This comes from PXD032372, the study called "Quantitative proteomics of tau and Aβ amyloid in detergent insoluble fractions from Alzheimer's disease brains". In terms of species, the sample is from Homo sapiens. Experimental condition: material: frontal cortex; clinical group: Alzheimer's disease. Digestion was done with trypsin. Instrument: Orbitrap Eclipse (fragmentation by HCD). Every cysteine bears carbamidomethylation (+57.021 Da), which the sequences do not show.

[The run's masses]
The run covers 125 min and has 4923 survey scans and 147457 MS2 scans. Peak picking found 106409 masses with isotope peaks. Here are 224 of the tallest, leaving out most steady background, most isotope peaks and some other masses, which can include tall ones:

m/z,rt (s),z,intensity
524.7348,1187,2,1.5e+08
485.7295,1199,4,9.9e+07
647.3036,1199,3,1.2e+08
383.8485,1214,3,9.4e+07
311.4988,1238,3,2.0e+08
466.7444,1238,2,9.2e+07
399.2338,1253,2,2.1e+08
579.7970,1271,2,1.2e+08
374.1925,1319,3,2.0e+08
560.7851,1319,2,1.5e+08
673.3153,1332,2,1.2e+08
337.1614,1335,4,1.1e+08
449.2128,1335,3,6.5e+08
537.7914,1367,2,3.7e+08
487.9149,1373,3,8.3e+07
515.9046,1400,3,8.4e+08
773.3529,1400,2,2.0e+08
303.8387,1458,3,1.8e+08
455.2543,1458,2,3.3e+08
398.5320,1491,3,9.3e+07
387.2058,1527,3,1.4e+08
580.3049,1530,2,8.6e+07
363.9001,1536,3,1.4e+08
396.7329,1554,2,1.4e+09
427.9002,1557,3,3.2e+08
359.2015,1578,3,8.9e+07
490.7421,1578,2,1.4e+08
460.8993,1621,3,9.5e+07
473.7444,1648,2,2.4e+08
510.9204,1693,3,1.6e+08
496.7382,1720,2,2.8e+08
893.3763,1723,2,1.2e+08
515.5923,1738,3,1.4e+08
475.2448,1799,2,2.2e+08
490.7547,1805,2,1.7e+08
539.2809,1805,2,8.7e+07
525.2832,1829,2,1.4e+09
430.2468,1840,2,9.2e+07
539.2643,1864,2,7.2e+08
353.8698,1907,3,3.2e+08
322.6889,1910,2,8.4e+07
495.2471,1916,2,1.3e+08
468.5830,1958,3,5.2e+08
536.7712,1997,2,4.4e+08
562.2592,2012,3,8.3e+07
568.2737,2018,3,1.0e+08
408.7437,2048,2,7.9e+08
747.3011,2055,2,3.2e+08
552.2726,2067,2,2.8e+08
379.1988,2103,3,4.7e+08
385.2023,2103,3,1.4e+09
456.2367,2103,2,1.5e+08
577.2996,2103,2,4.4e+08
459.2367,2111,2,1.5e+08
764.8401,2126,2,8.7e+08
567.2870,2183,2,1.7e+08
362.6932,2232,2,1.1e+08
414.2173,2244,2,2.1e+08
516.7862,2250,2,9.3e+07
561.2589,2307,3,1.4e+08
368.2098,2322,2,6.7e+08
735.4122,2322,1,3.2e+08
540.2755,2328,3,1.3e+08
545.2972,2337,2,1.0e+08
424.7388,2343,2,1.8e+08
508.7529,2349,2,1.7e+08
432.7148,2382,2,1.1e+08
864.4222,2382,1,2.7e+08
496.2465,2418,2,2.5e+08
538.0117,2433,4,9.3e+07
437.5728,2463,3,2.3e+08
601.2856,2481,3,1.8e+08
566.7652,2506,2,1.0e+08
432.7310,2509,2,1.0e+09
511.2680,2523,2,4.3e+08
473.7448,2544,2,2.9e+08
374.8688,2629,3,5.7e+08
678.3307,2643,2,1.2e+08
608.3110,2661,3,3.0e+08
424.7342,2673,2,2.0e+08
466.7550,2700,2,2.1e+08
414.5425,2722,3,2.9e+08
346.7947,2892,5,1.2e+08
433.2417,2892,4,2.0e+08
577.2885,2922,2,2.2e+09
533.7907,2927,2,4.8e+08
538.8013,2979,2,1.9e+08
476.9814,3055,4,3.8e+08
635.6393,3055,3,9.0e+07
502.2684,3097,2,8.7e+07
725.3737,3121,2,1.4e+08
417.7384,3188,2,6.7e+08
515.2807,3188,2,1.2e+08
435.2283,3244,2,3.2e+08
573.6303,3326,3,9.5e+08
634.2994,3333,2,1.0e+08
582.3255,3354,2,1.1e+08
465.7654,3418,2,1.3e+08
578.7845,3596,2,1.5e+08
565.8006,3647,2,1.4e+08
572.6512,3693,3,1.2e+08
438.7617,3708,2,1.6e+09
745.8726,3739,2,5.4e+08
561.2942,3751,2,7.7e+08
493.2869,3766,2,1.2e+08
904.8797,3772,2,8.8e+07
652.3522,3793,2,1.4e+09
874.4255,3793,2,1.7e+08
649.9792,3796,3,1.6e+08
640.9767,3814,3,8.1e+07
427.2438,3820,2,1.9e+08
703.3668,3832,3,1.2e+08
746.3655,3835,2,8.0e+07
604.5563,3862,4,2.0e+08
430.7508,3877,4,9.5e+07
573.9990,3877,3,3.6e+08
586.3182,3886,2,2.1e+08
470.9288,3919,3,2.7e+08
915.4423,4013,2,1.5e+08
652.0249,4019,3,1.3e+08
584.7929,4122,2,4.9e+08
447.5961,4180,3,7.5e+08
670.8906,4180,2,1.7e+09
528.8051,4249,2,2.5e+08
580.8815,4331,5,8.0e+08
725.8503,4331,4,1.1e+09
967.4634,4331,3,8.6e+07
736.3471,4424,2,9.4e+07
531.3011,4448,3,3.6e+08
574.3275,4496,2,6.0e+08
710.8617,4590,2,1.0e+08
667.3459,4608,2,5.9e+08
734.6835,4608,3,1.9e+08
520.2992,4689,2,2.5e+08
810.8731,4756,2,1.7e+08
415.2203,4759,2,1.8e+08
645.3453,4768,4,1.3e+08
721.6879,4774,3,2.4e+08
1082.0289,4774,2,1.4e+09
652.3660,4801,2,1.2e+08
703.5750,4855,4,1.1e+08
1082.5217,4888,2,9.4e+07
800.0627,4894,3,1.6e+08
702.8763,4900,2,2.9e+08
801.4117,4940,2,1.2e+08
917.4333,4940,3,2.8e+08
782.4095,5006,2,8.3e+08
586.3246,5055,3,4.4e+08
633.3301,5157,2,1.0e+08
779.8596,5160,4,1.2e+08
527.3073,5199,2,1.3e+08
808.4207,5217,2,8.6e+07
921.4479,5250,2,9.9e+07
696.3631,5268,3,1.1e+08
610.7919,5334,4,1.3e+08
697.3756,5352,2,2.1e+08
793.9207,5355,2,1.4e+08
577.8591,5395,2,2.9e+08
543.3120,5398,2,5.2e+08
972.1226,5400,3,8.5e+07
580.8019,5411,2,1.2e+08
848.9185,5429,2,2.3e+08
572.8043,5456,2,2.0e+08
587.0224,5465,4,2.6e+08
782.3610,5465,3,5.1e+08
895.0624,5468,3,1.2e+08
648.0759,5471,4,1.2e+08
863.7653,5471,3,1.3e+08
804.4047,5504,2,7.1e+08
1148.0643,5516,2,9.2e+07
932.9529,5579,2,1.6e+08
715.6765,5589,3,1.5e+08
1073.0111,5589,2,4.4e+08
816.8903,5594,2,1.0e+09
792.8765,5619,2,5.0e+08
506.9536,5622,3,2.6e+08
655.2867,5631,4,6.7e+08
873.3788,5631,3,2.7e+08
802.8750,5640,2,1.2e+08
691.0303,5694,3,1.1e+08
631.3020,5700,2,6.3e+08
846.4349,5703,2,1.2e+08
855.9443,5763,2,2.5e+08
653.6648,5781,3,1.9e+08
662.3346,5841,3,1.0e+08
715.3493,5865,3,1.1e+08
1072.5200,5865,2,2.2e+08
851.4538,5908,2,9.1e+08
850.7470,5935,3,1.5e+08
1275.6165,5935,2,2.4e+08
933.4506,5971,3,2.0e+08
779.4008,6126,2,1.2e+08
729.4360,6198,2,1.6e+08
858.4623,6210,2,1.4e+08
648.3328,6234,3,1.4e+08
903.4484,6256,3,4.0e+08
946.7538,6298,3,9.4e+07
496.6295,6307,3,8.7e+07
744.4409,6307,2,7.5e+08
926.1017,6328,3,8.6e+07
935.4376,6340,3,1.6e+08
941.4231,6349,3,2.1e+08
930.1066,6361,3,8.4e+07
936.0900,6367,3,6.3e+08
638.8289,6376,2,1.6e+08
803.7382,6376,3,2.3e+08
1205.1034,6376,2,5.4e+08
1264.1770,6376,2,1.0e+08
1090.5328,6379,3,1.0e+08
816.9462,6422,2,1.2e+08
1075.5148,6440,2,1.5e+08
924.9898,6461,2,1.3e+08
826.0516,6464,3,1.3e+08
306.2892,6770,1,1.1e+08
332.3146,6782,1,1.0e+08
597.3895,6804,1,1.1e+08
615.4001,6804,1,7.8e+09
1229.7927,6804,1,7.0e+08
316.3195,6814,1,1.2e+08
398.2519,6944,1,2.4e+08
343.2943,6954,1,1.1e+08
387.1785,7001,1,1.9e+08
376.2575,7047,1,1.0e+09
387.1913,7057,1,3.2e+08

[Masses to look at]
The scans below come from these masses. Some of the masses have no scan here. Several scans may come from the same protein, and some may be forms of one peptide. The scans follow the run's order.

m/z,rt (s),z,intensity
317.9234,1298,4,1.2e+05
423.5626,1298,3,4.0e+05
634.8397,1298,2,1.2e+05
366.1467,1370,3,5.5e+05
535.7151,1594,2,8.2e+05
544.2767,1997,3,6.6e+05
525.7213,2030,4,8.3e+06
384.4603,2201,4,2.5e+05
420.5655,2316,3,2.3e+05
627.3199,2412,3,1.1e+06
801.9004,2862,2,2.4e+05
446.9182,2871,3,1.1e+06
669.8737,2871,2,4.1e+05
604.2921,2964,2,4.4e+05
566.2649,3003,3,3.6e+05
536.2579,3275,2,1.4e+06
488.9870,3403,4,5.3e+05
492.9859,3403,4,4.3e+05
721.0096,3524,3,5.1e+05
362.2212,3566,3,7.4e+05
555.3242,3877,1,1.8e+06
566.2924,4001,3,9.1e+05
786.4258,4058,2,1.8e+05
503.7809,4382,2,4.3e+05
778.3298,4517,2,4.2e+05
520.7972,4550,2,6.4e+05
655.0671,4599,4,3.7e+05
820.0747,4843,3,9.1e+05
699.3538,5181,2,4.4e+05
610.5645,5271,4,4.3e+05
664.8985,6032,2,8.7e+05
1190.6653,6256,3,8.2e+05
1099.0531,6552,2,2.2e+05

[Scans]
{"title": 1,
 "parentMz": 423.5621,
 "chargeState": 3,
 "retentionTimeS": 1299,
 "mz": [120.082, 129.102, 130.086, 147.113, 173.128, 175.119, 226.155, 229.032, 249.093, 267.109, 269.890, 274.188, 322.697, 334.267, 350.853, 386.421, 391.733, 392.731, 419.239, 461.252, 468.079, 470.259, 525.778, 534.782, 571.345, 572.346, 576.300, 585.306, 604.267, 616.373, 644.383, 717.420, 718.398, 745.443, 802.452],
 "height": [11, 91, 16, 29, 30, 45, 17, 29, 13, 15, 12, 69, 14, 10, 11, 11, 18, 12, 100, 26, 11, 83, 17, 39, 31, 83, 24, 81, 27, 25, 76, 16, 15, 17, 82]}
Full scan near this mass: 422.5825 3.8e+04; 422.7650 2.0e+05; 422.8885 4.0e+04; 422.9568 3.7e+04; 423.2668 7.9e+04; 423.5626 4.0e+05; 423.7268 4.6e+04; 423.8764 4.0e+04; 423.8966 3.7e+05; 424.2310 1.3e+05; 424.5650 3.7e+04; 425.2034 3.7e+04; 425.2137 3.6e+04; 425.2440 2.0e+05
Labelled peaks: {"y1": 175.12, "y3": 419.24, "y5": 644.38, "y5++": 322.70, "y7": 802.45, "y8++": 470.26, "y9++": 534.78, "y10++": 585.31, "y8-H2O++": 461.25, "y9-H2O++": 525.78, "y10-H2O++": 576.30, "a2": 173.13, "internal PK": 226.16, "internal EH": 267.11, "imm. F": 120.08}
Putative peptide: VTEHGTPKPFR
Posterior probability: 0.99
Protein: Rho guanine nucleotide exchange factor 12 (ARHGEF12, Q9NZN5)

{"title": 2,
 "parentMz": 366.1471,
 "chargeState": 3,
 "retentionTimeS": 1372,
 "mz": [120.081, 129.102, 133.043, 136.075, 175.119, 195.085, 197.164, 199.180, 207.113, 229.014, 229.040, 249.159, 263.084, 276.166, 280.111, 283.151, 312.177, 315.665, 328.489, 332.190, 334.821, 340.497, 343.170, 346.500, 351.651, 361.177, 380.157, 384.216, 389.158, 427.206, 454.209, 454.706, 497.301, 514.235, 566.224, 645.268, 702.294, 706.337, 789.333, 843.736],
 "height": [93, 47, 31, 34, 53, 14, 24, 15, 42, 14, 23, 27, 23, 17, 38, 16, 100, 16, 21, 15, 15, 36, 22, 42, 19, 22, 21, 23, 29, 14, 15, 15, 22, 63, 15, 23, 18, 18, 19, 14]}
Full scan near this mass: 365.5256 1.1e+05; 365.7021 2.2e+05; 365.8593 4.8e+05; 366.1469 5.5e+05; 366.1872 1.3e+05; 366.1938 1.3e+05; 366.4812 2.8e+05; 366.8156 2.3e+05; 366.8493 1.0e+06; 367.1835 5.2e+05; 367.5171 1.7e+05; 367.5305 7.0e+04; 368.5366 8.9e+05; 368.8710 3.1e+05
Labelled peaks: {"y1": 175.12, "y2": 312.18, "y3": 427.21, "y4": 514.24, "y5": 645.27, "y6": 702.29, "y6++": 351.65, "y7": 789.33, "a1": 133.04, "a2": 280.11, "imm. F": 120.08}
Putative peptide: CFSGMSDHR
Posterior probability: 0.99
Protein: Heterogeneous nuclear ribonucleoprotein H2 (HNRNPH2, P55795) (or a close relative)

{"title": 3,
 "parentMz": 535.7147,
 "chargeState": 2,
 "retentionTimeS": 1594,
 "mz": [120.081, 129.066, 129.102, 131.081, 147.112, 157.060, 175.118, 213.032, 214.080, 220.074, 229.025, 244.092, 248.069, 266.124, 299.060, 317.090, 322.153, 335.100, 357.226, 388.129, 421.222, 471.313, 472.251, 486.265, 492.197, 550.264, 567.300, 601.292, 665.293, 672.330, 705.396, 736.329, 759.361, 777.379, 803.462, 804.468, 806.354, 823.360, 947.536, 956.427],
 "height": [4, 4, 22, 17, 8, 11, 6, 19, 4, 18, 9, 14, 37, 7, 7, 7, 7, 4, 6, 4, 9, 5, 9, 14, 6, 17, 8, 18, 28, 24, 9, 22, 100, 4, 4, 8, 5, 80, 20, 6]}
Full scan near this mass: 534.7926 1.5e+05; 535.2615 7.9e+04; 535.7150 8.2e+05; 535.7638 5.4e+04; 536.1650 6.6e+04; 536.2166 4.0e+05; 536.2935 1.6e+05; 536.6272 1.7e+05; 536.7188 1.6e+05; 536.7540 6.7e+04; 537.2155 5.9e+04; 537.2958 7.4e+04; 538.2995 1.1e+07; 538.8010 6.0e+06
Labelled peaks: {"y1": 175.12, "y2": 322.15, "y3": 421.22, "y4": 550.26, "y5": 665.29, "y6": 736.33, "y7": 823.36, "y8++": 492.20, "b2": 248.07, "b3": 335.10, "y3-CH4SO": 357.23, "y4-CH4SO": 486.27, "y5-CH4SO": 601.29, "y6-CH4SO": 672.33, "y7-CH4SO": 759.36, "b3-H2O": 317.09, "b4-H2O": 388.13, "a2": 220.07}
Putative peptide: SCSADEVM[+15.9949]R
Posterior probability: 0.99
Protein: Heterogeneous nuclear ribonucleoprotein H2 (HNRNPH2, P55795)

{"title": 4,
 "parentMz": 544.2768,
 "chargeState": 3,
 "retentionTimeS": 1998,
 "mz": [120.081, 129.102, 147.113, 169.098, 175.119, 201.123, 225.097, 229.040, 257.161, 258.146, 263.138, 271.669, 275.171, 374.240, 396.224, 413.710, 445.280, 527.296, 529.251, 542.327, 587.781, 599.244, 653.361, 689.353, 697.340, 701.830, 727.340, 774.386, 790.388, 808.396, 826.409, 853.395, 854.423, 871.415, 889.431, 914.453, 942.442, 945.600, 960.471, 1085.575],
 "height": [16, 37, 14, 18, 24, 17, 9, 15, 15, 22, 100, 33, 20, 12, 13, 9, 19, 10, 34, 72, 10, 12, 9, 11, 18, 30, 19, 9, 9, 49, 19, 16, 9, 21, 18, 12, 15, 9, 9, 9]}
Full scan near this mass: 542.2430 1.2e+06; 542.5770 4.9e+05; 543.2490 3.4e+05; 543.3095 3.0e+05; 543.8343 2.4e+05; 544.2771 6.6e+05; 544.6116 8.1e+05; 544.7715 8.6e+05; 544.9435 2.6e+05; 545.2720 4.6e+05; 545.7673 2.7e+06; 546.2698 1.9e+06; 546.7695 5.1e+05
Labelled peaks: {"y1": 147.11, "y2": 275.17, "y3": 374.24, "y4": 445.28, "y5": 542.33, "y5++": 271.67, "b8": 889.43, "b9": 960.47, "y1-H2O": 129.10, "y2-H2O": 257.16, "y2-NH3": 258.15, "y6-H2O": 653.36, "b4-H2O": 529.25, "b6-H2O": 697.34, "b8-H2O": 871.42, "b9-H2O": 942.44, "internal PA": 169.10, "internal PAVQ": 396.22, "imm. F": 120.08}
Putative peptide: ENFRPASSAEPAVQK
Posterior probability: 0.99
Protein: Junctophilin-3 (JPH3, Q8WXH2)

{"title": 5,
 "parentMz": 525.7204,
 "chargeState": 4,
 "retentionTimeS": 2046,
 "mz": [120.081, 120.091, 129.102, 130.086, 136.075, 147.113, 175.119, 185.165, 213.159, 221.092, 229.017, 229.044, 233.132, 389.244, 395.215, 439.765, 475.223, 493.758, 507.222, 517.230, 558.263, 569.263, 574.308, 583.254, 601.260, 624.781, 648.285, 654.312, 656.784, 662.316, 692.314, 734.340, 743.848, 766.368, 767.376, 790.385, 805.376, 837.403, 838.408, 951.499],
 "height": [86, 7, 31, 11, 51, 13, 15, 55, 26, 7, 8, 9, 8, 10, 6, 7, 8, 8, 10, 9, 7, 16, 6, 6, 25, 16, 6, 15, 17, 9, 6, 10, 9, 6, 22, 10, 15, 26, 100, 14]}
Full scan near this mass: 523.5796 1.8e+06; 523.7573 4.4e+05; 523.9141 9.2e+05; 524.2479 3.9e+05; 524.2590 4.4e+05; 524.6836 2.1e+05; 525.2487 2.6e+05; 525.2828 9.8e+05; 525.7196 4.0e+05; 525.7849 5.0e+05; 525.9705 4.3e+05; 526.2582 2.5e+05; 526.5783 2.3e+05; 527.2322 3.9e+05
Labelled peaks: {"y1": 175.12, "y8++": 507.22, "y10++": 601.26, "b2": 221.09, "y3-CH4SO": 395.22, "y5-CH4SO": 654.31, "y8-CH4SO++": 475.22, "y10-CH4SO++": 569.26, "y11-NH3++": 656.78, "imm. F": 120.08, "imm. Y": 136.08}
Putative peptide: YGDGGSSFQSTTGHCVHM[+15.9949]R
Posterior probability: 0.60
Protein: Heterogeneous nuclear ribonucleoprotein H2 (HNRNPH2, P55795), if the peptide is right

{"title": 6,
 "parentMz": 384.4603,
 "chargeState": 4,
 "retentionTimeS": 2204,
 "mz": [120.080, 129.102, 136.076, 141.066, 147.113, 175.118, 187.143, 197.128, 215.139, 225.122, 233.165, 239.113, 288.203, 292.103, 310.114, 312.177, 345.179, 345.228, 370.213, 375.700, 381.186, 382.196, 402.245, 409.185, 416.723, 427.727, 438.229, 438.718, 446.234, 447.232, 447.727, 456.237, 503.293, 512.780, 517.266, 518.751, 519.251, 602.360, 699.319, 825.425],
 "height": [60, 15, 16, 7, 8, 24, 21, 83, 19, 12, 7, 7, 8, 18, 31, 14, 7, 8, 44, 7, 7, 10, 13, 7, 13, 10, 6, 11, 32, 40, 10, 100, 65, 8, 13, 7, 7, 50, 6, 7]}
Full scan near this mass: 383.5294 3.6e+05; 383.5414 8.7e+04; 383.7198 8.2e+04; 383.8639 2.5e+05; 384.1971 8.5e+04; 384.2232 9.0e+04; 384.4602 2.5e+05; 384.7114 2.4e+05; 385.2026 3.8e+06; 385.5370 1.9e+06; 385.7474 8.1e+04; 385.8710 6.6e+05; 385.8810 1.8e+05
Labelled peaks: {"y1": 175.12, "y2": 288.20, "y3": 345.23, "y7": 825.43, "y9++": 517.27, "y9+++": 345.18, "a2": 233.17, "imm. F": 120.08}
Putative peptide: FLLQHAQNTHGLR
Posterior probability: 0.65
Protein: BCL11 transcription factor A (BCL11A, Q9H165), if the peptide is right

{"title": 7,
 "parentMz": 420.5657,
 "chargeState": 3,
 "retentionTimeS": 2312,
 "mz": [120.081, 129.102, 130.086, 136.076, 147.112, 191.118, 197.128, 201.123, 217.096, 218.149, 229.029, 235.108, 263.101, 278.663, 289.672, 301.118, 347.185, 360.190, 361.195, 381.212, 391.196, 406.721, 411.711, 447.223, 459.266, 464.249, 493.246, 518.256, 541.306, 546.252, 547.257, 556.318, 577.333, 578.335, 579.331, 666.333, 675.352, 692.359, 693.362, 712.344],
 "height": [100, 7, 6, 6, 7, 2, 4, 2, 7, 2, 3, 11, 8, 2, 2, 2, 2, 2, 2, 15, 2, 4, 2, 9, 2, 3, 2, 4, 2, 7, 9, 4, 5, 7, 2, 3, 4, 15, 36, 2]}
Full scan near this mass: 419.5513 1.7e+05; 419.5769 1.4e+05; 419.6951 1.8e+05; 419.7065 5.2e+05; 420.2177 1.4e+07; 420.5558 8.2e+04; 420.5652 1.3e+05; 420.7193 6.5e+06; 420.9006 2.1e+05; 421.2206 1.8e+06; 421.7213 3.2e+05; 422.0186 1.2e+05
Labelled peaks: {"y4": 459.27, "y5": 556.32, "y5++": 278.66, "y6++": 360.19, "b5": 541.31, "imm. Y": 136.08}
Putative peptide: RSPLSYPAVNR
Posterior probability: 0.90
Protein: Dedicator of cytokinesis protein 4 (DOCK4, Q8N1I0)

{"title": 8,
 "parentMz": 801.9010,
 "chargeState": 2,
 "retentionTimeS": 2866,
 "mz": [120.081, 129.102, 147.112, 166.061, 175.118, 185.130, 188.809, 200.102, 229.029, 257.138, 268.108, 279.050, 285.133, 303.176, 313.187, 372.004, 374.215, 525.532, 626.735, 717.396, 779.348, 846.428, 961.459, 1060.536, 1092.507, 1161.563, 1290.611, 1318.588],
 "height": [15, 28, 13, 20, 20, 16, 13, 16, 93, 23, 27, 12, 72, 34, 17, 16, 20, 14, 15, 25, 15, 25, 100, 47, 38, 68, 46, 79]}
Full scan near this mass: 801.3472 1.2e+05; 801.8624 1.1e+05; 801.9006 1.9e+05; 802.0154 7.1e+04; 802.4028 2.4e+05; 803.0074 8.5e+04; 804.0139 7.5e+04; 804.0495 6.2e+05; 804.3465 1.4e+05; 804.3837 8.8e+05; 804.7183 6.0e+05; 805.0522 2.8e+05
Labelled peaks: {"y1": 175.12, "y2": 303.18, "y3": 374.22, "y6": 717.40, "y7": 846.43, "y8": 961.46, "y9": 1060.54, "y10": 1161.56, "y11": 1290.61, "b2": 185.13, "b3": 313.19, "internal AQ": 200.10}
Putative peptide: IAQETVDETEIAQR
Posterior probability: 0.99
Protein: BEN domain-containing protein 5 (BEND5, Q7L4P6)

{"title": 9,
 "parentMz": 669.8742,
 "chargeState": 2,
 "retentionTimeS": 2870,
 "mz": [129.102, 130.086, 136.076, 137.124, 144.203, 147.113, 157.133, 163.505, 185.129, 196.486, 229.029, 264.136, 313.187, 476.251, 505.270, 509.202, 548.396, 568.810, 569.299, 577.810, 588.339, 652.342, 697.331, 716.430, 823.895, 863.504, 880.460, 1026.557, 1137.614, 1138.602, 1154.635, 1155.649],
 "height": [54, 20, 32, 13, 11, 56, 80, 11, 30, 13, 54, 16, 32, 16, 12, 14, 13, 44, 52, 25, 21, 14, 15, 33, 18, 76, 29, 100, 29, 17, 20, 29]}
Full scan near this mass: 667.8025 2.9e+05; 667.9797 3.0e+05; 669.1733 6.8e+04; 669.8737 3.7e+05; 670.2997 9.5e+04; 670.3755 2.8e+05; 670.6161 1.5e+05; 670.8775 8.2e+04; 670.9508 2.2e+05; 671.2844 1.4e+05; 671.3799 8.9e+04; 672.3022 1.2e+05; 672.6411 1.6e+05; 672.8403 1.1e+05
Labelled peaks: {"y1": 147.11, "y8": 863.50, "y9": 1026.56, "y10": 1154.64, "b2": 185.13, "b3": 313.19, "b4": 476.25, "y1-H2O": 129.10, "y1-NH3": 130.09, "y9-NH3++": 505.27, "y10-H2O++": 568.81, "y10-NH3++": 569.30, "a2": 157.13, "imm. Y": 136.08}
Putative peptide: ALQYLKIM[+15.9949]AGSK
Posterior probability: 0.90
Protein: RISC-loading complex subunit TARBP2 (TARBP2, Q15633)

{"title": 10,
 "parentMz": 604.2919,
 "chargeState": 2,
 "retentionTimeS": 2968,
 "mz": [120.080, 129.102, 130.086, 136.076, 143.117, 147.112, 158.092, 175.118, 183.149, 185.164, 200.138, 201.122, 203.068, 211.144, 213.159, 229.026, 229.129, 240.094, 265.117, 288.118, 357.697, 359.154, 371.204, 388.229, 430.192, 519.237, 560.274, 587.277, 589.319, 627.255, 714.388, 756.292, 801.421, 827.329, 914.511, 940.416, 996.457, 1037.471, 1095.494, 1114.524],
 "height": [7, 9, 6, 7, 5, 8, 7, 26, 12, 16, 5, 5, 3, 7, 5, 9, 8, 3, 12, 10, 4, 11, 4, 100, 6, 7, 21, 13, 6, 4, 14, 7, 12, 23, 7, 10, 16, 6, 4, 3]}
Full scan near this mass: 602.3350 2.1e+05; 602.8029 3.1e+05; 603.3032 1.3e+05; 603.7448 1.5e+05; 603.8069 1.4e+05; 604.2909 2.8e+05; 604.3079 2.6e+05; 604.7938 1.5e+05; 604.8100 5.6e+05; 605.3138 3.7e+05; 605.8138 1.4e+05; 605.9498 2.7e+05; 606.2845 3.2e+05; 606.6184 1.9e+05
Labelled peaks: {"y1": 175.12, "y4": 627.26, "y5": 756.29, "y6": 827.33, "y7": 940.42, "y8": 1037.47, "y8++": 519.24, "y1-NH3": 158.09, "a2": 143.12, "imm. Y": 136.08}
Putative peptide: AVPLAEEYCR
Posterior probability: 0.99
Protein: Inactive ADP-ribosyltransferase ARH2 (ADPRHL1, Q8NDY3)

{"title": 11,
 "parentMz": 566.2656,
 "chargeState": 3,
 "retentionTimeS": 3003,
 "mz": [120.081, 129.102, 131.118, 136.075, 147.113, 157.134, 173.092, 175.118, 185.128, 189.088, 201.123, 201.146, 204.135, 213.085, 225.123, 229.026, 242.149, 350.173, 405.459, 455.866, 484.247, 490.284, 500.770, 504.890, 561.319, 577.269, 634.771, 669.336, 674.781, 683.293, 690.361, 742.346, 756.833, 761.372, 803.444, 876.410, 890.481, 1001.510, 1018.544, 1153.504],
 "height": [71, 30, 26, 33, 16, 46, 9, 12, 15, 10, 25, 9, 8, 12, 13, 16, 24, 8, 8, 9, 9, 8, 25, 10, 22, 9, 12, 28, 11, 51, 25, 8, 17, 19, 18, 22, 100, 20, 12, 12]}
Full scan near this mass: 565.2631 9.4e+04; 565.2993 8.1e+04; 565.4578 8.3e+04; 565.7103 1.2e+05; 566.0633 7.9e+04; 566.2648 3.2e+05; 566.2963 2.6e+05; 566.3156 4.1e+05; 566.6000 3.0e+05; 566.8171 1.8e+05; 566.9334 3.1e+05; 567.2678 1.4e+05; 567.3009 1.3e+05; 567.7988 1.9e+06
Labelled peaks: {"y1": 147.11, "y6": 761.37, "y7": 876.41, "y9": 1153.50, "y9++": 577.27, "y10++": 634.77, "y11++": 683.29, "y11+++": 455.87, "y12++": 756.83, "y12+++": 504.89, "b2": 185.13, "y1-H2O": 129.10, "y11-NH3++": 674.78, "a2": 157.13, "imm. F": 120.08, "imm. Y": 136.08}
Putative peptide: AIFPDNYDAEEREK
Posterior probability: 0.99
Protein: Inactive ADP-ribosyltransferase ARH2 (ADPRHL1, Q8NDY3)
Further peaks fit a co-eluting peptide: IQSLEATIEK/2 at m/z 566.32, with b2 242.15, y4 490.28, y5 561.32, y6 690.36, y7 803.44, y8 890.48, y9 1018.54

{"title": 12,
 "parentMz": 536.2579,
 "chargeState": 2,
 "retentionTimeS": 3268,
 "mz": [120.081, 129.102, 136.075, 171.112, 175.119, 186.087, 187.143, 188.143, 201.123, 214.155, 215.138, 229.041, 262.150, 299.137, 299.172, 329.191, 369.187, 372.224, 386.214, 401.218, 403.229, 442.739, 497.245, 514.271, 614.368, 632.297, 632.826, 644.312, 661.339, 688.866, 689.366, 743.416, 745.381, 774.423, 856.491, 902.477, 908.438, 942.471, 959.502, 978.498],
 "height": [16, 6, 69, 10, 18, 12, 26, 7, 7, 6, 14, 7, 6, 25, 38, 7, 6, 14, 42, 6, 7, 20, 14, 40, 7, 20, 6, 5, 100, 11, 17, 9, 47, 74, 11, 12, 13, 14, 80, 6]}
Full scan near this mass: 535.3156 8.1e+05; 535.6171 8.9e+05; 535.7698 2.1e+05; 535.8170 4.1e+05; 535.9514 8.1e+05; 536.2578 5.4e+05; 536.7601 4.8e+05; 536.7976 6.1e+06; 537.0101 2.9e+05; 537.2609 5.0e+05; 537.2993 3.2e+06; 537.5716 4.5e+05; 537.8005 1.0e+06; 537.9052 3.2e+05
Labelled peaks: {"y1": 175.12, "y3": 403.23, "y5": 632.30, "y6": 745.38, "y7": 908.44, "a2": 299.14, "imm. Y": 136.08}
Putative peptide: YYLNDLDR
Posterior probability: 0.99
Protein: Guanine nucleotide-binding protein G(i) subunit alpha-1 (GNAI1, P63096) (or a close relative)
Further peaks fit a co-eluting peptide: IGQLFQGPGR/2 at m/z 536.80, with b2 171.11, b3 299.17, y3 329.19, y4 386.21, y5 514.27, y6 661.34, y7 774.42, y8 902.48, y9 959.50

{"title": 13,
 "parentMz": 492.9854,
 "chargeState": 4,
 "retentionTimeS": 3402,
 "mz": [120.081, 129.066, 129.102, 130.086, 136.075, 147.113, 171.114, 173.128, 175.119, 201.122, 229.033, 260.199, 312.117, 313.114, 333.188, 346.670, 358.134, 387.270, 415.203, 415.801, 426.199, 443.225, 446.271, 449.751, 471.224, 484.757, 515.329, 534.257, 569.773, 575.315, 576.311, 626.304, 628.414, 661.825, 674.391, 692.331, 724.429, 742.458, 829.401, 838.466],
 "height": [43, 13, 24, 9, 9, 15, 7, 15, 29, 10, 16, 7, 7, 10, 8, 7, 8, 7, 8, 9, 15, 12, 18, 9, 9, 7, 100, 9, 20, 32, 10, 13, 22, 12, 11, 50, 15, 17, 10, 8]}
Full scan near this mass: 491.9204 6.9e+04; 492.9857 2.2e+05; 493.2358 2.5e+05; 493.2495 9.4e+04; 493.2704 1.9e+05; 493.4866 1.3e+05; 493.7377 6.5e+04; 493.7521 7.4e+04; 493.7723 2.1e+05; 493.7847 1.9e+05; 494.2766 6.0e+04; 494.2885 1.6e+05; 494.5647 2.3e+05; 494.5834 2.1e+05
Labelled peaks: {"y1": 175.12, "y6": 692.33, "y6++": 346.67, "y7": 829.40, "y7++": 415.20, "y9++": 534.26, "y10++": 569.77, "y11++": 626.30, "y12++": 661.83, "b2": 171.11, "imm. F": 120.08}
Putative peptide: LGAEEM[+15.9949]ALATHHPSAFDR
Posterior probability: 0.90
Protein: BCL11 transcription factor A (BCL11A, Q9H165)

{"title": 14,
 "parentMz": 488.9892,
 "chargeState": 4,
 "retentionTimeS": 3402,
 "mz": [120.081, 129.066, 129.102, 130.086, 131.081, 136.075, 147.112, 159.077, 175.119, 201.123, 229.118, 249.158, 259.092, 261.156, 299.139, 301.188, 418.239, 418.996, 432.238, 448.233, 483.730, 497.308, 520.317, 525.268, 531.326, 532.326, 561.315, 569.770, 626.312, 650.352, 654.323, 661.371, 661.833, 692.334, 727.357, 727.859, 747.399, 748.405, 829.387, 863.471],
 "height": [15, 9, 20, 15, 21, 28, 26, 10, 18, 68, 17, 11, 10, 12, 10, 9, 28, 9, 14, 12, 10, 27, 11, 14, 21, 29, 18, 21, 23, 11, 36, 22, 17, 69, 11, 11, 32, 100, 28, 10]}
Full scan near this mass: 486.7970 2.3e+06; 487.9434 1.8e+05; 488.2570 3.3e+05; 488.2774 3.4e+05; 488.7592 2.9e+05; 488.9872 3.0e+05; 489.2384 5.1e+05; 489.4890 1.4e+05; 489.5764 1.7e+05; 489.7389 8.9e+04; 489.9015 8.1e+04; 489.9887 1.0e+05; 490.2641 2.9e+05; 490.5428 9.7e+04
Against scan 13, this peptide measures about 15.98 Da lighter. Recurring here: scan 13's y1, y6, y7, y10++, y11++ and y12++.
Labelled peaks: {"y1": 175.12, "y6": 692.33, "y7": 829.39, "y8++": 483.73, "y10++": 569.77, "y11++": 626.31, "y12++": 661.83, "y13++": 727.36, "imm. F": 120.08, "y13++ M+1": 727.86}
Putative peptide: LGAEEMALATHHPSAFDR
Posterior probability: 0.90
Protein: BCL11 transcription factor A (BCL11A, Q9H165)

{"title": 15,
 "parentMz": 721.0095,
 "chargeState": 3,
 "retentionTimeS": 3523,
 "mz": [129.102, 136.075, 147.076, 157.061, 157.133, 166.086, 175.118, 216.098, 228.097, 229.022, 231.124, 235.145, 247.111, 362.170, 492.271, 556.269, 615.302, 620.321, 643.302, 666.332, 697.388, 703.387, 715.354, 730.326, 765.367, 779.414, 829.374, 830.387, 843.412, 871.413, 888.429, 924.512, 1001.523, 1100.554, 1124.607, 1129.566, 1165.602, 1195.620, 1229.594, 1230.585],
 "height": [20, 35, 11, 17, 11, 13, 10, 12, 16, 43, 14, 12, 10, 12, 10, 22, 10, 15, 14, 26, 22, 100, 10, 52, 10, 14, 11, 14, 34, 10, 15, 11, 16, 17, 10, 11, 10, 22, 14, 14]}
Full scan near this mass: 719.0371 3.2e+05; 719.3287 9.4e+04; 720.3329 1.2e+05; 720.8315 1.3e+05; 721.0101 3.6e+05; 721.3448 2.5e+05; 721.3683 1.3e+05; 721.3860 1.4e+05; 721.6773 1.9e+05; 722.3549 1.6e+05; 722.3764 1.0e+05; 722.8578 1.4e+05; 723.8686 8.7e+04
Labelled peaks: {"y1": 175.12, "y4": 556.27, "y5": 643.30, "y6": 730.33, "y7": 843.41, "y10": 1100.55, "y11": 1229.59, "y11++": 615.30, "y14++": 765.37, "y4-CH4SO": 492.27, "y6-CH4SO": 666.33, "y7-CH4SO": 779.41, "y11-CH4SO": 1165.60, "b2-H2O": 157.06, "b3-H2O": 228.10, "a2": 147.08, "internal SAG": 216.10}
Putative peptide: SSAGSLESNVEGSIISSPHM[+15.9949]R
Posterior probability: 0.90
Protein: Isoform 3 of IQ motif and SEC7 domain-containing protein 1 (IQSEC1, Q6DN90-3)

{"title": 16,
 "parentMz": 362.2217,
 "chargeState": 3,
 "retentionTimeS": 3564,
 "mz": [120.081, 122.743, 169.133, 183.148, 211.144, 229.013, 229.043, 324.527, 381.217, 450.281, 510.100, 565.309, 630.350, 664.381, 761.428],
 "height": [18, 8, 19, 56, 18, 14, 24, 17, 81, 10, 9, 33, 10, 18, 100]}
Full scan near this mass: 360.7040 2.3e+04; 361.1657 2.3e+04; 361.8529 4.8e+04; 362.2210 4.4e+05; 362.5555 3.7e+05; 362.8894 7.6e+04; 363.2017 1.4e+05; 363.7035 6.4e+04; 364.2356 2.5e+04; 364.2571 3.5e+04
Labelled peaks: {"y3": 450.28, "y4": 565.31, "y5": 664.38, "y6": 761.43, "y6++": 381.22, "y8+++": 324.53, "b2": 211.14, "a2": 183.15, "imm. F": 120.08}
Putative peptide: LPIPVDKFR
Posterior probability: 0.99
Protein: Dedicator of cytokinesis protein 4 (DOCK4, Q8N1I0)

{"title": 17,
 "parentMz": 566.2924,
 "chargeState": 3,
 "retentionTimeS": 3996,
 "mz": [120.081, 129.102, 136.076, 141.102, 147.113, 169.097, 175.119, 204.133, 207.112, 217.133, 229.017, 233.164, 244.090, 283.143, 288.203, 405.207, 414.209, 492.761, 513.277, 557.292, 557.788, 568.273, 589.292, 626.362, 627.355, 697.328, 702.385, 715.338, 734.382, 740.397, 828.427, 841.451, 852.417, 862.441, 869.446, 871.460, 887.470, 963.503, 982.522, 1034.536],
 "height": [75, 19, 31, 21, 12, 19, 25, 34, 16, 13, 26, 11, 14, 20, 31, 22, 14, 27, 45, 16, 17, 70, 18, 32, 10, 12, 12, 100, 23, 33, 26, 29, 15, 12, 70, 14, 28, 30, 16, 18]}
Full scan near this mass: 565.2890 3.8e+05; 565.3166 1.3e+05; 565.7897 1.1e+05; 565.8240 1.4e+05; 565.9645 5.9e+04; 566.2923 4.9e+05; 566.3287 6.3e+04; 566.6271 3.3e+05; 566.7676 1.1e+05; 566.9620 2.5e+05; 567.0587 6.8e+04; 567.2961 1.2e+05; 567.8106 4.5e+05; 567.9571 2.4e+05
Labelled peaks: {"y1": 175.12, "y3": 405.21, "y4": 568.27, "y5": 715.34, "y6": 828.43, "b3": 414.21, "b4": 513.28, "b5": 626.36, "b6": 740.40, "b7": 869.45, "b8": 982.52, "y5-H2O": 697.33, "b7-NH3": 852.42, "a7": 841.45, "internal NE": 244.09, "imm. F": 120.08, "imm. Y": 136.08}
Putative peptide: RQEVINELFYTER
Posterior probability: 0.99
Protein: Rho guanine nucleotide exchange factor 12 (ARHGEF12, Q9NZN5)

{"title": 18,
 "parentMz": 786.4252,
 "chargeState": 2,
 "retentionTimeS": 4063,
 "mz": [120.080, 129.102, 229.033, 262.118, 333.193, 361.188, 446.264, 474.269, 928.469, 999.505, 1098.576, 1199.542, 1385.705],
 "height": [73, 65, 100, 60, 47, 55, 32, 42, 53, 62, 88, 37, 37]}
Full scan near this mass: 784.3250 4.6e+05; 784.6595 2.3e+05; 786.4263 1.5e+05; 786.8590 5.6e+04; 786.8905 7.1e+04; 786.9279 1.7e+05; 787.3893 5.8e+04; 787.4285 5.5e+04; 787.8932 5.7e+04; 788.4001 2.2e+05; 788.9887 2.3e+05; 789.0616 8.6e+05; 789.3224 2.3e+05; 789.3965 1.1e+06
Labelled peaks: {"y8": 928.47, "y9": 999.51, "y10": 1098.58, "b3": 262.12, "b4": 361.19, "b5": 474.27, "y1-H2O": 129.10, "a4": 333.19, "imm. F": 120.08}
Putative peptide: GGFVLVAHSDSEILK
Posterior probability: 0.90
Protein: Junctophilin-3 (JPH3, Q8WXH2)

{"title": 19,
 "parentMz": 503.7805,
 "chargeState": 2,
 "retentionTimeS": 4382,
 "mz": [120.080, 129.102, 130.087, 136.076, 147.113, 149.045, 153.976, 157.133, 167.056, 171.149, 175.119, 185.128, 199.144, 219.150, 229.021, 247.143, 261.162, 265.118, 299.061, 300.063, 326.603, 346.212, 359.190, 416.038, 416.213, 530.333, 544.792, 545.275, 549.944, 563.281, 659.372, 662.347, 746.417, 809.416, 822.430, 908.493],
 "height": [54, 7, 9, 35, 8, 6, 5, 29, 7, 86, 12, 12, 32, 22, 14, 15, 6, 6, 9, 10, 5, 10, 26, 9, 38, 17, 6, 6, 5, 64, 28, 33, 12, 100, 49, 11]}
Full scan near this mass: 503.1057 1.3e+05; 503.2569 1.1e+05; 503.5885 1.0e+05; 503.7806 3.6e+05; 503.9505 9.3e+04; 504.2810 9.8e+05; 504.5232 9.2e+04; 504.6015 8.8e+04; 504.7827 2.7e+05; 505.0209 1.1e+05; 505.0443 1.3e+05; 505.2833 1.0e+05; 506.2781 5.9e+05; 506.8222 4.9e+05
Labelled peaks: {"y1": 175.12, "y4": 530.33, "y5": 659.37, "y6": 822.43, "b2": 185.13, "a2": 157.13, "imm. Y": 136.08}
Putative peptide: ALYEELLR
Posterior probability: 0.98
Protein: BEN domain-containing protein 5 (BEND5, Q7L4P6)

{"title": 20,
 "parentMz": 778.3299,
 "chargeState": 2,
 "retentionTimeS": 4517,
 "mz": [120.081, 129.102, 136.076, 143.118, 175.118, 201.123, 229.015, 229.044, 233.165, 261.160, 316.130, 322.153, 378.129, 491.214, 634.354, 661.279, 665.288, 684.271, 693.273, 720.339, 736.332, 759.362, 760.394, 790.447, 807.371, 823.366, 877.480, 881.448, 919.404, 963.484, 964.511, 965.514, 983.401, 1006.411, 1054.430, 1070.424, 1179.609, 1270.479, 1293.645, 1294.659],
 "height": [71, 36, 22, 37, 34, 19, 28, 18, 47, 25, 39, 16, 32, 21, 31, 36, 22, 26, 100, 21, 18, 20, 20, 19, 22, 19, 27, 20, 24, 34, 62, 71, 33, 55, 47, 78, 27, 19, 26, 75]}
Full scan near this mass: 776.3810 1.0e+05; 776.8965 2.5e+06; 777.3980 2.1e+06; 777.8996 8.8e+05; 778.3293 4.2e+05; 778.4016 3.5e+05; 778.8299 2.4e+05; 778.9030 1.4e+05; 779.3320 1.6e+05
Relative to scan 3, this peptide measures about 485.23 Da heavier. Recurring here: scan 3's y1, y2, y5, y6 and y7.
Labelled peaks: {"y1": 175.12, "y2": 322.15, "y5": 665.29, "y6": 736.33, "y7": 823.37, "y8": 983.40, "y9": 1070.42, "y11++": 693.27, "b9": 1006.41, "y7-CH4SO": 759.36, "y10-H2O": 1270.48, "y11-CH4SO++": 661.28, "y11-H2O++": 684.27, "a2": 143.12}
Putative peptide: GLPW[+31.9898]SCSADEVM[+15.9949]R
Posterior probability: 0.90
Protein: Heterogeneous nuclear ribonucleoprotein H2 (HNRNPH2, P55795)

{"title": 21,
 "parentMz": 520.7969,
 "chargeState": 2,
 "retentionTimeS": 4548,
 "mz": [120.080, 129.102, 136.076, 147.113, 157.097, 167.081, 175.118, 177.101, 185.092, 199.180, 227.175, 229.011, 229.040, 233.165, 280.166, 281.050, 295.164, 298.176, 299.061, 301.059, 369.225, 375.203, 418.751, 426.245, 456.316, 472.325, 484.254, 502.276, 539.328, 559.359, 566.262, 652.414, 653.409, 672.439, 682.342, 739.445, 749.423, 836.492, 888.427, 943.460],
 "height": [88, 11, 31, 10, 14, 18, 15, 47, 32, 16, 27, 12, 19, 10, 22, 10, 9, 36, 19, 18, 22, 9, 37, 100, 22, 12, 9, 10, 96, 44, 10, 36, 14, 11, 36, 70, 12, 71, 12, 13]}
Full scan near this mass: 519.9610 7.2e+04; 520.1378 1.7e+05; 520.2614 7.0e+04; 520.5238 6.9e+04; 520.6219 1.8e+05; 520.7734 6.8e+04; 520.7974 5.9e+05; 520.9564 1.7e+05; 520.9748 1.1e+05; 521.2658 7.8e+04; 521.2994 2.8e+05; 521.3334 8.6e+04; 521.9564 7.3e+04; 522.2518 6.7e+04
Labelled peaks: {"y1": 175.12, "y3": 369.23, "y4": 426.25, "y5": 539.33, "y6": 652.41, "y7": 739.45, "y8": 836.49, "y8++": 418.75, "b5-H2O": 484.25, "a2": 177.10, "internal PS-CO": 157.10, "internal PS-H2O": 167.08, "internal PS": 185.09, "internal IL-CO": 199.18, "internal IL": 227.18, "internal PSI-H2O": 280.17, "internal PSI": 298.18, "imm. F": 120.08}
Putative peptide: GFPSILGPPR
Posterior probability: 0.99
Protein: Rho guanine nucleotide exchange factor 12 (ARHGEF12, Q9NZN5)

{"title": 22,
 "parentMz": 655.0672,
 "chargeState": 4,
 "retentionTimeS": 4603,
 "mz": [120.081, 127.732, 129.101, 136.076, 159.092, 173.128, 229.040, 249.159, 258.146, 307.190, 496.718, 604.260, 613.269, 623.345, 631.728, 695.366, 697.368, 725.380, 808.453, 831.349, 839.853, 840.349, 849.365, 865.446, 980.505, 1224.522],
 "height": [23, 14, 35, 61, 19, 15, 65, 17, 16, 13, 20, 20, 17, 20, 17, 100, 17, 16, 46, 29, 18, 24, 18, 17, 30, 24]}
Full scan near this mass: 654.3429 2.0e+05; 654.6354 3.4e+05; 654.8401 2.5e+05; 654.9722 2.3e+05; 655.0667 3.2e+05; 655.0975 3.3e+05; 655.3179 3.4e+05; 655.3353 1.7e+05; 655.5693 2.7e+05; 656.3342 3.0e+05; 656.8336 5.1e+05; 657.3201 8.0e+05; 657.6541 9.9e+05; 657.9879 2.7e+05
Labelled peaks: {"y7": 695.37, "y8": 808.45, "y14++": 697.37, "b8++": 496.72, "b10": 1224.52, "y1-H2O": 129.10, "b15-H2O++": 839.85, "b15-NH3++": 840.35, "imm. F": 120.08}
Putative peptide: ECPSRPHQTMPNSSSLLGSLFGSK
Posterior probability: 0.60
Protein: Isoform 3 of IQ motif and SEC7 domain-containing protein 1 (IQSEC1, Q6DN90-3), if the peptide is right

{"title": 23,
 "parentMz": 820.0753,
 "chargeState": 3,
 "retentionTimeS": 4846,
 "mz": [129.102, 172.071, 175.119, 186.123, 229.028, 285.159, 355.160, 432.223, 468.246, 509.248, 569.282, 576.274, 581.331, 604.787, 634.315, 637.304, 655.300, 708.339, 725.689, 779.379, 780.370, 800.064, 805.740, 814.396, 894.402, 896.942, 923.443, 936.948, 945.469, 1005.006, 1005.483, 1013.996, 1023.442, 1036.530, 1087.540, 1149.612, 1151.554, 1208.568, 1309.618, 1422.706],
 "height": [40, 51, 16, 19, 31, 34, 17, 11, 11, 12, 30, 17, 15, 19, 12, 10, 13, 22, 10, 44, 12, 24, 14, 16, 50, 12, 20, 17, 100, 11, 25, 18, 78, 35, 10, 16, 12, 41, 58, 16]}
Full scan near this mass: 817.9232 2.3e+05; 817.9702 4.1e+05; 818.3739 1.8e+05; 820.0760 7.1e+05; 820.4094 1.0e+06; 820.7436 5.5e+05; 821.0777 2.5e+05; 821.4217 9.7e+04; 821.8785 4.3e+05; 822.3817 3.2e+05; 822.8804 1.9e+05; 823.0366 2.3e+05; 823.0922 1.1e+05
Labelled peaks: nothing assigned
Putative peptide: unknown

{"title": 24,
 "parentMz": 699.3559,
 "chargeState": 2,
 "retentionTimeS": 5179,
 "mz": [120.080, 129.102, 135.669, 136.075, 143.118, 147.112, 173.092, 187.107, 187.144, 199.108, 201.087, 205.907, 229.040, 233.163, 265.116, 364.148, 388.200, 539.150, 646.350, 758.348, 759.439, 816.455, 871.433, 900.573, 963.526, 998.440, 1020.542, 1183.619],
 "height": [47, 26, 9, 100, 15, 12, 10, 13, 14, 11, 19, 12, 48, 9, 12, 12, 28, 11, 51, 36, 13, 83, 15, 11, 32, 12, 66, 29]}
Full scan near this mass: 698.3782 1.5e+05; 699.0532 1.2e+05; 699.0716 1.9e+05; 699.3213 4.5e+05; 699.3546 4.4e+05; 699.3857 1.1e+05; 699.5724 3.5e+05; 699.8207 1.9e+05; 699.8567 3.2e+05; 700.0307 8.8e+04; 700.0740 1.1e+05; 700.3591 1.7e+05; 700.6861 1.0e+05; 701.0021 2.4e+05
Labelled peaks: {"y6": 646.35, "y7": 759.44, "y8": 816.46, "y9": 963.53, "y10": 1020.54, "y11": 1183.62, "a2": 187.11, "internal EA-CO": 173.09, "internal EA": 201.09, "imm. F": 120.08, "imm. Y": 136.08}
Putative peptide: VDYGFGLSLEAAR
Posterior probability: 0.99
Protein: BCL11 transcription factor A (BCL11A, Q9H165)

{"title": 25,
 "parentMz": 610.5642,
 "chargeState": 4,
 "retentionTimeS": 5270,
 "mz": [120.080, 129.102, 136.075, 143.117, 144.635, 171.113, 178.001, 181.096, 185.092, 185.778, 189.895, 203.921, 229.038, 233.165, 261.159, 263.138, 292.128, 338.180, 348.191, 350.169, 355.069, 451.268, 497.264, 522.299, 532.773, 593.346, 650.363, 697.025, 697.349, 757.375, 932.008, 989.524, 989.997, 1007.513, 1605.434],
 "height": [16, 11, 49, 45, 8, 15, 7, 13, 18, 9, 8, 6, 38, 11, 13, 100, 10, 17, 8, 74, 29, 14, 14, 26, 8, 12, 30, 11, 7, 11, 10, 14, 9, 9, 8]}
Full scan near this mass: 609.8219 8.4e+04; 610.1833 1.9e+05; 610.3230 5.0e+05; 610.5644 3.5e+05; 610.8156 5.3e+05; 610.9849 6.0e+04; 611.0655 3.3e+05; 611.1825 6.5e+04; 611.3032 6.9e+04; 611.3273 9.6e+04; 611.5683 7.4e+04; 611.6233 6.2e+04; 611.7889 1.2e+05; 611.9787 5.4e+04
Labelled peaks: {"y2": 338.18, "y3": 451.27, "y4": 522.30, "y5": 593.35, "y6": 650.36, "y9": 1007.51, "y16++": 932.01, "y17++": 989.52, "b2": 171.11, "a2": 143.12, "internal ALY": 348.19, "imm. Y": 136.08}
Putative peptide: GLYQDLEDKEKLEDLGAALYR
Posterior probability: 0.90
Protein: Inactive ADP-ribosyltransferase ARH2 (ADPRHL1, Q8NDY3)

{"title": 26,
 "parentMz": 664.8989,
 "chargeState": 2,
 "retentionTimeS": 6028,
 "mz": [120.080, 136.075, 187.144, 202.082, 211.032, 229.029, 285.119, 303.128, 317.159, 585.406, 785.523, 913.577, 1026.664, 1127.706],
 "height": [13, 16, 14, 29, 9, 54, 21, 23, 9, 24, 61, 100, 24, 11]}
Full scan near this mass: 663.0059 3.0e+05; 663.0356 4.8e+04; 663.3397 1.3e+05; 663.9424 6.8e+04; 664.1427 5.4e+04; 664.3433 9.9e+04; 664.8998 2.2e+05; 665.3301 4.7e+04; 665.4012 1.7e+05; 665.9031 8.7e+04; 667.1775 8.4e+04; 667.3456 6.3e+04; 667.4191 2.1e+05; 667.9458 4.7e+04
Labelled peaks: {"y5": 585.41, "y7": 785.52, "y8": 913.58, "y9": 1026.66, "y10": 1127.71, "b2": 202.08, "b3": 303.13, "b3-H2O": 285.12}
Putative peptide: SNTIQSIIAIIR
Posterior probability: 0.90
Protein: Guanine nucleotide-binding protein G(i) subunit alpha-1 (GNAI1, P63096) (or a close relative)

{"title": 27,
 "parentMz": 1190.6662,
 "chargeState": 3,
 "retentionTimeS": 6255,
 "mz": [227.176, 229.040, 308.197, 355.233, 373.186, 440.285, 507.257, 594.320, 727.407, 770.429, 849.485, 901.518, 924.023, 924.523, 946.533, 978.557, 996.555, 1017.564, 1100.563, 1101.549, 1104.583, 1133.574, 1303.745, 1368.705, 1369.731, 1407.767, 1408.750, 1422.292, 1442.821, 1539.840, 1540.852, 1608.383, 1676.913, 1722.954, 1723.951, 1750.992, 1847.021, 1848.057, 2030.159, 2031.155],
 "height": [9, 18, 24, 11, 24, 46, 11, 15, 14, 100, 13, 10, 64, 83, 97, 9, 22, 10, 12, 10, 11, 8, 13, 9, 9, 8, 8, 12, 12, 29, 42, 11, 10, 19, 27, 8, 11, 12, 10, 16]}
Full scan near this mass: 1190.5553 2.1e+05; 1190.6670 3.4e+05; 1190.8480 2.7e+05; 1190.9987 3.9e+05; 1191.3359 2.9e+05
Labelled peaks: {"y4": 440.29, "y8": 849.49, "y9": 946.53, "y10": 1017.56, "y14": 1442.82, "y15": 1539.84, "y15++": 770.43, "y18": 1847.02, "y18++": 924.02, "b2": 227.18, "b3": 355.23, "b6": 727.41, "b16": 1722.95, "b19": 2030.16, "b17-H2O++": 901.52, "b25-NH3++": 1303.75, "internal PPL": 308.20, "internal QPF": 373.19, "internal PPPSQ": 507.26, "internal PPLQSA": 594.32, "y18++ M+1": 924.52, "y15 M+1": 1540.85, "b16 M+1": 1723.95, "b19 M+1": 2031.16}
Putative peptide: LLQPFQPGSKPPFLATPPLPPLQSAPPPSQPPVK as its M+1 isotope
Posterior probability: 0.60
Competing matches: LLQPFQPGSKPPFLATPPLPPLQ[+0.9840]SAPPPSQPPVK, 0.05
Protein: BCL11 transcription factor A (BCL11A, Q9H165), if the peptide is right

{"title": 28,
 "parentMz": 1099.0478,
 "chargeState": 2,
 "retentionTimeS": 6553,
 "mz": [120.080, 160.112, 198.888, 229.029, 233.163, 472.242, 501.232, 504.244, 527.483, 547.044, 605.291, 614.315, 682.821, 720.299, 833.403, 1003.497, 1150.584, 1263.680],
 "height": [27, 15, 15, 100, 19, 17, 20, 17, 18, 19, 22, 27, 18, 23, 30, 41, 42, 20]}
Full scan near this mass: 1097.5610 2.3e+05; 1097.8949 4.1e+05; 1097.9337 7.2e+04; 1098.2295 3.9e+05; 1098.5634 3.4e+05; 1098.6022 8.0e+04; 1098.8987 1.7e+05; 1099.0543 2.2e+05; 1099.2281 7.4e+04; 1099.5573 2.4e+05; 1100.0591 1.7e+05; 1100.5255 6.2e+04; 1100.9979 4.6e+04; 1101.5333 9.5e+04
Labelled peaks: {"y9": 1003.50, "y10": 1150.58, "y11": 1263.68, "b4": 504.24, "b5": 605.29, "b7": 833.40, "a2": 233.16, "imm. F": 120.08}
Putative peptide: FLQDTLDTLFGILDENSQK
Posterior probability: 0.90
Protein: Dedicator of cytokinesis protein 4 (DOCK4, Q8N1I0)

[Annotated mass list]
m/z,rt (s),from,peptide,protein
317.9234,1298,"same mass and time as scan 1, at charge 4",VTEHGTPKPFR,ARHGEF12
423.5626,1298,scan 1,VTEHGTPKPFR,ARHGEF12
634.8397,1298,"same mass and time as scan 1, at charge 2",VTEHGTPKPFR,ARHGEF12
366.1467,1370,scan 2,CFSGMSDHR,HNRNPH2 (or a close relative)
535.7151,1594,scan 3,SCSADEVM[+15.9949]R,HNRNPH2
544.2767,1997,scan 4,ENFRPASSAEPAVQK,JPH3
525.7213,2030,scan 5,YGDGGSSFQSTTGHCVHM[+15.9949]R (uncertain),"HNRNPH2, if the peptide is right"
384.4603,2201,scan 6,FLLQHAQNTHGLR (uncertain),"BCL11A, if the peptide is right"
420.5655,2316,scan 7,RSPLSYPAVNR,DOCK4
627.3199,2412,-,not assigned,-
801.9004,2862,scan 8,IAQETVDETEIAQR,BEND5
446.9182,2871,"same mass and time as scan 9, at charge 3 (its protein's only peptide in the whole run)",ALQYLKIM[+15.9949]AGSK,TARBP2 (rests on one peptide)
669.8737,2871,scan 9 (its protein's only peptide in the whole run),ALQYLKIM[+15.9949]AGSK,TARBP2 (rests on one peptide)
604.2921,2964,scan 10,AVPLAEEYCR,ADPRHL1
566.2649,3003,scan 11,AIFPDNYDAEEREK,ADPRHL1
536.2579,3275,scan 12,YYLNDLDR,GNAI1 (or a close relative)
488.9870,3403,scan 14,LGAEEMALATHHPSAFDR,BCL11A
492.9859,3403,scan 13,LGAEEM[+15.9949]ALATHHPSAFDR,BCL11A
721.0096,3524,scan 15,SSAGSLESNVEGSIISSPHM[+15.9949]R,IQSEC1
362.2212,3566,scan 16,LPIPVDKFR,DOCK4
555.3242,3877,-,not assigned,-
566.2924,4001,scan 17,RQEVINELFYTER,ARHGEF12
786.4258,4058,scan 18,GGFVLVAHSDSEILK,JPH3
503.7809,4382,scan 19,ALYEELLR,BEND5
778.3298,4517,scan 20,GLPW[+31.9898]SCSADEVM[+15.9949]R,HNRNPH2
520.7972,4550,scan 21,GFPSILGPPR,ARHGEF12
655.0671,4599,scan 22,ECPSRPHQTMPNSSSLLGSLFGSK (uncertain),"IQSEC1, if the peptide is right"
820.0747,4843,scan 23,not assigned,-
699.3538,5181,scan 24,VDYGFGLSLEAAR,BCL11A
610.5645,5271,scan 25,GLYQDLEDKEKLEDLGAALYR,ADPRHL1
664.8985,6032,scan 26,SNTIQSIIAIIR,GNAI1 (or a close relative)
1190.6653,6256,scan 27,LLQPFQPGSKPPFLATPPLPPLQSAPPPSQPPVK as its M+1 isotope (uncertain),"BCL11A, if the peptide is right"
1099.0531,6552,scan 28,FLQDTLDTLFGILDENSQK,DOCK4

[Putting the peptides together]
- Scans 1, 17 and 21: 3 peptides of Rho guanine nucleotide exchange factor 12 (ARHGEF12, Q9NZN5). These scans cover residues 596-605, 731-741 and 788-800 of its 1544 residues.
- Scans 2, 3 and 20: 3 peptides of Heterogeneous nuclear ribonucleoprotein H2 (HNRNPH2, P55795). These scans cover residues 17-29 and 267-275 of its 449 residues. 1 of the peptides could also come from a close relative. Scan 5 may belong here too.
- Scans 4 and 18: 2 peptides of Junctophilin-3 (JPH3, Q8WXH2). These scans cover residues 194-208 and 663-677 of its 748 residues.
- Scans 7, 16 and 28: 3 peptides of Dedicator of cytokinesis protein 4 (DOCK4, Q8N1I0). These scans cover residues 473-481, 615-633 and 1630-1640 of its 1966 residues.
- Scans 8 and 19: 2 peptides of BEN domain-containing protein 5 (BEND5, Q7L4P6). These scans cover residues 181-188 and 376-389 of its 421 residues.
- Scans 10, 11 and 25: 3 peptides of Inactive ADP-ribosyltransferase ARH2 (ADPRHL1, Q8NDY3). These scans cover residues 199-208, 245-258 and 328-348 of its 354 residues.
- Scans 12 and 26: 2 peptides of Guanine nucleotide-binding protein G(i) subunit alpha-1 (GNAI1, P63096). These scans cover residues 75-86 and 154-161 of its 354 residues. Each could also come from a close relative.
- Scans 13, 14 and 24: 2 peptides of BCL11 transcription factor A (BCL11A, Q9H165). These scans cover residues 282-299 and 511-523 of its 835 residues. Scans 6 and 27 may belong here too.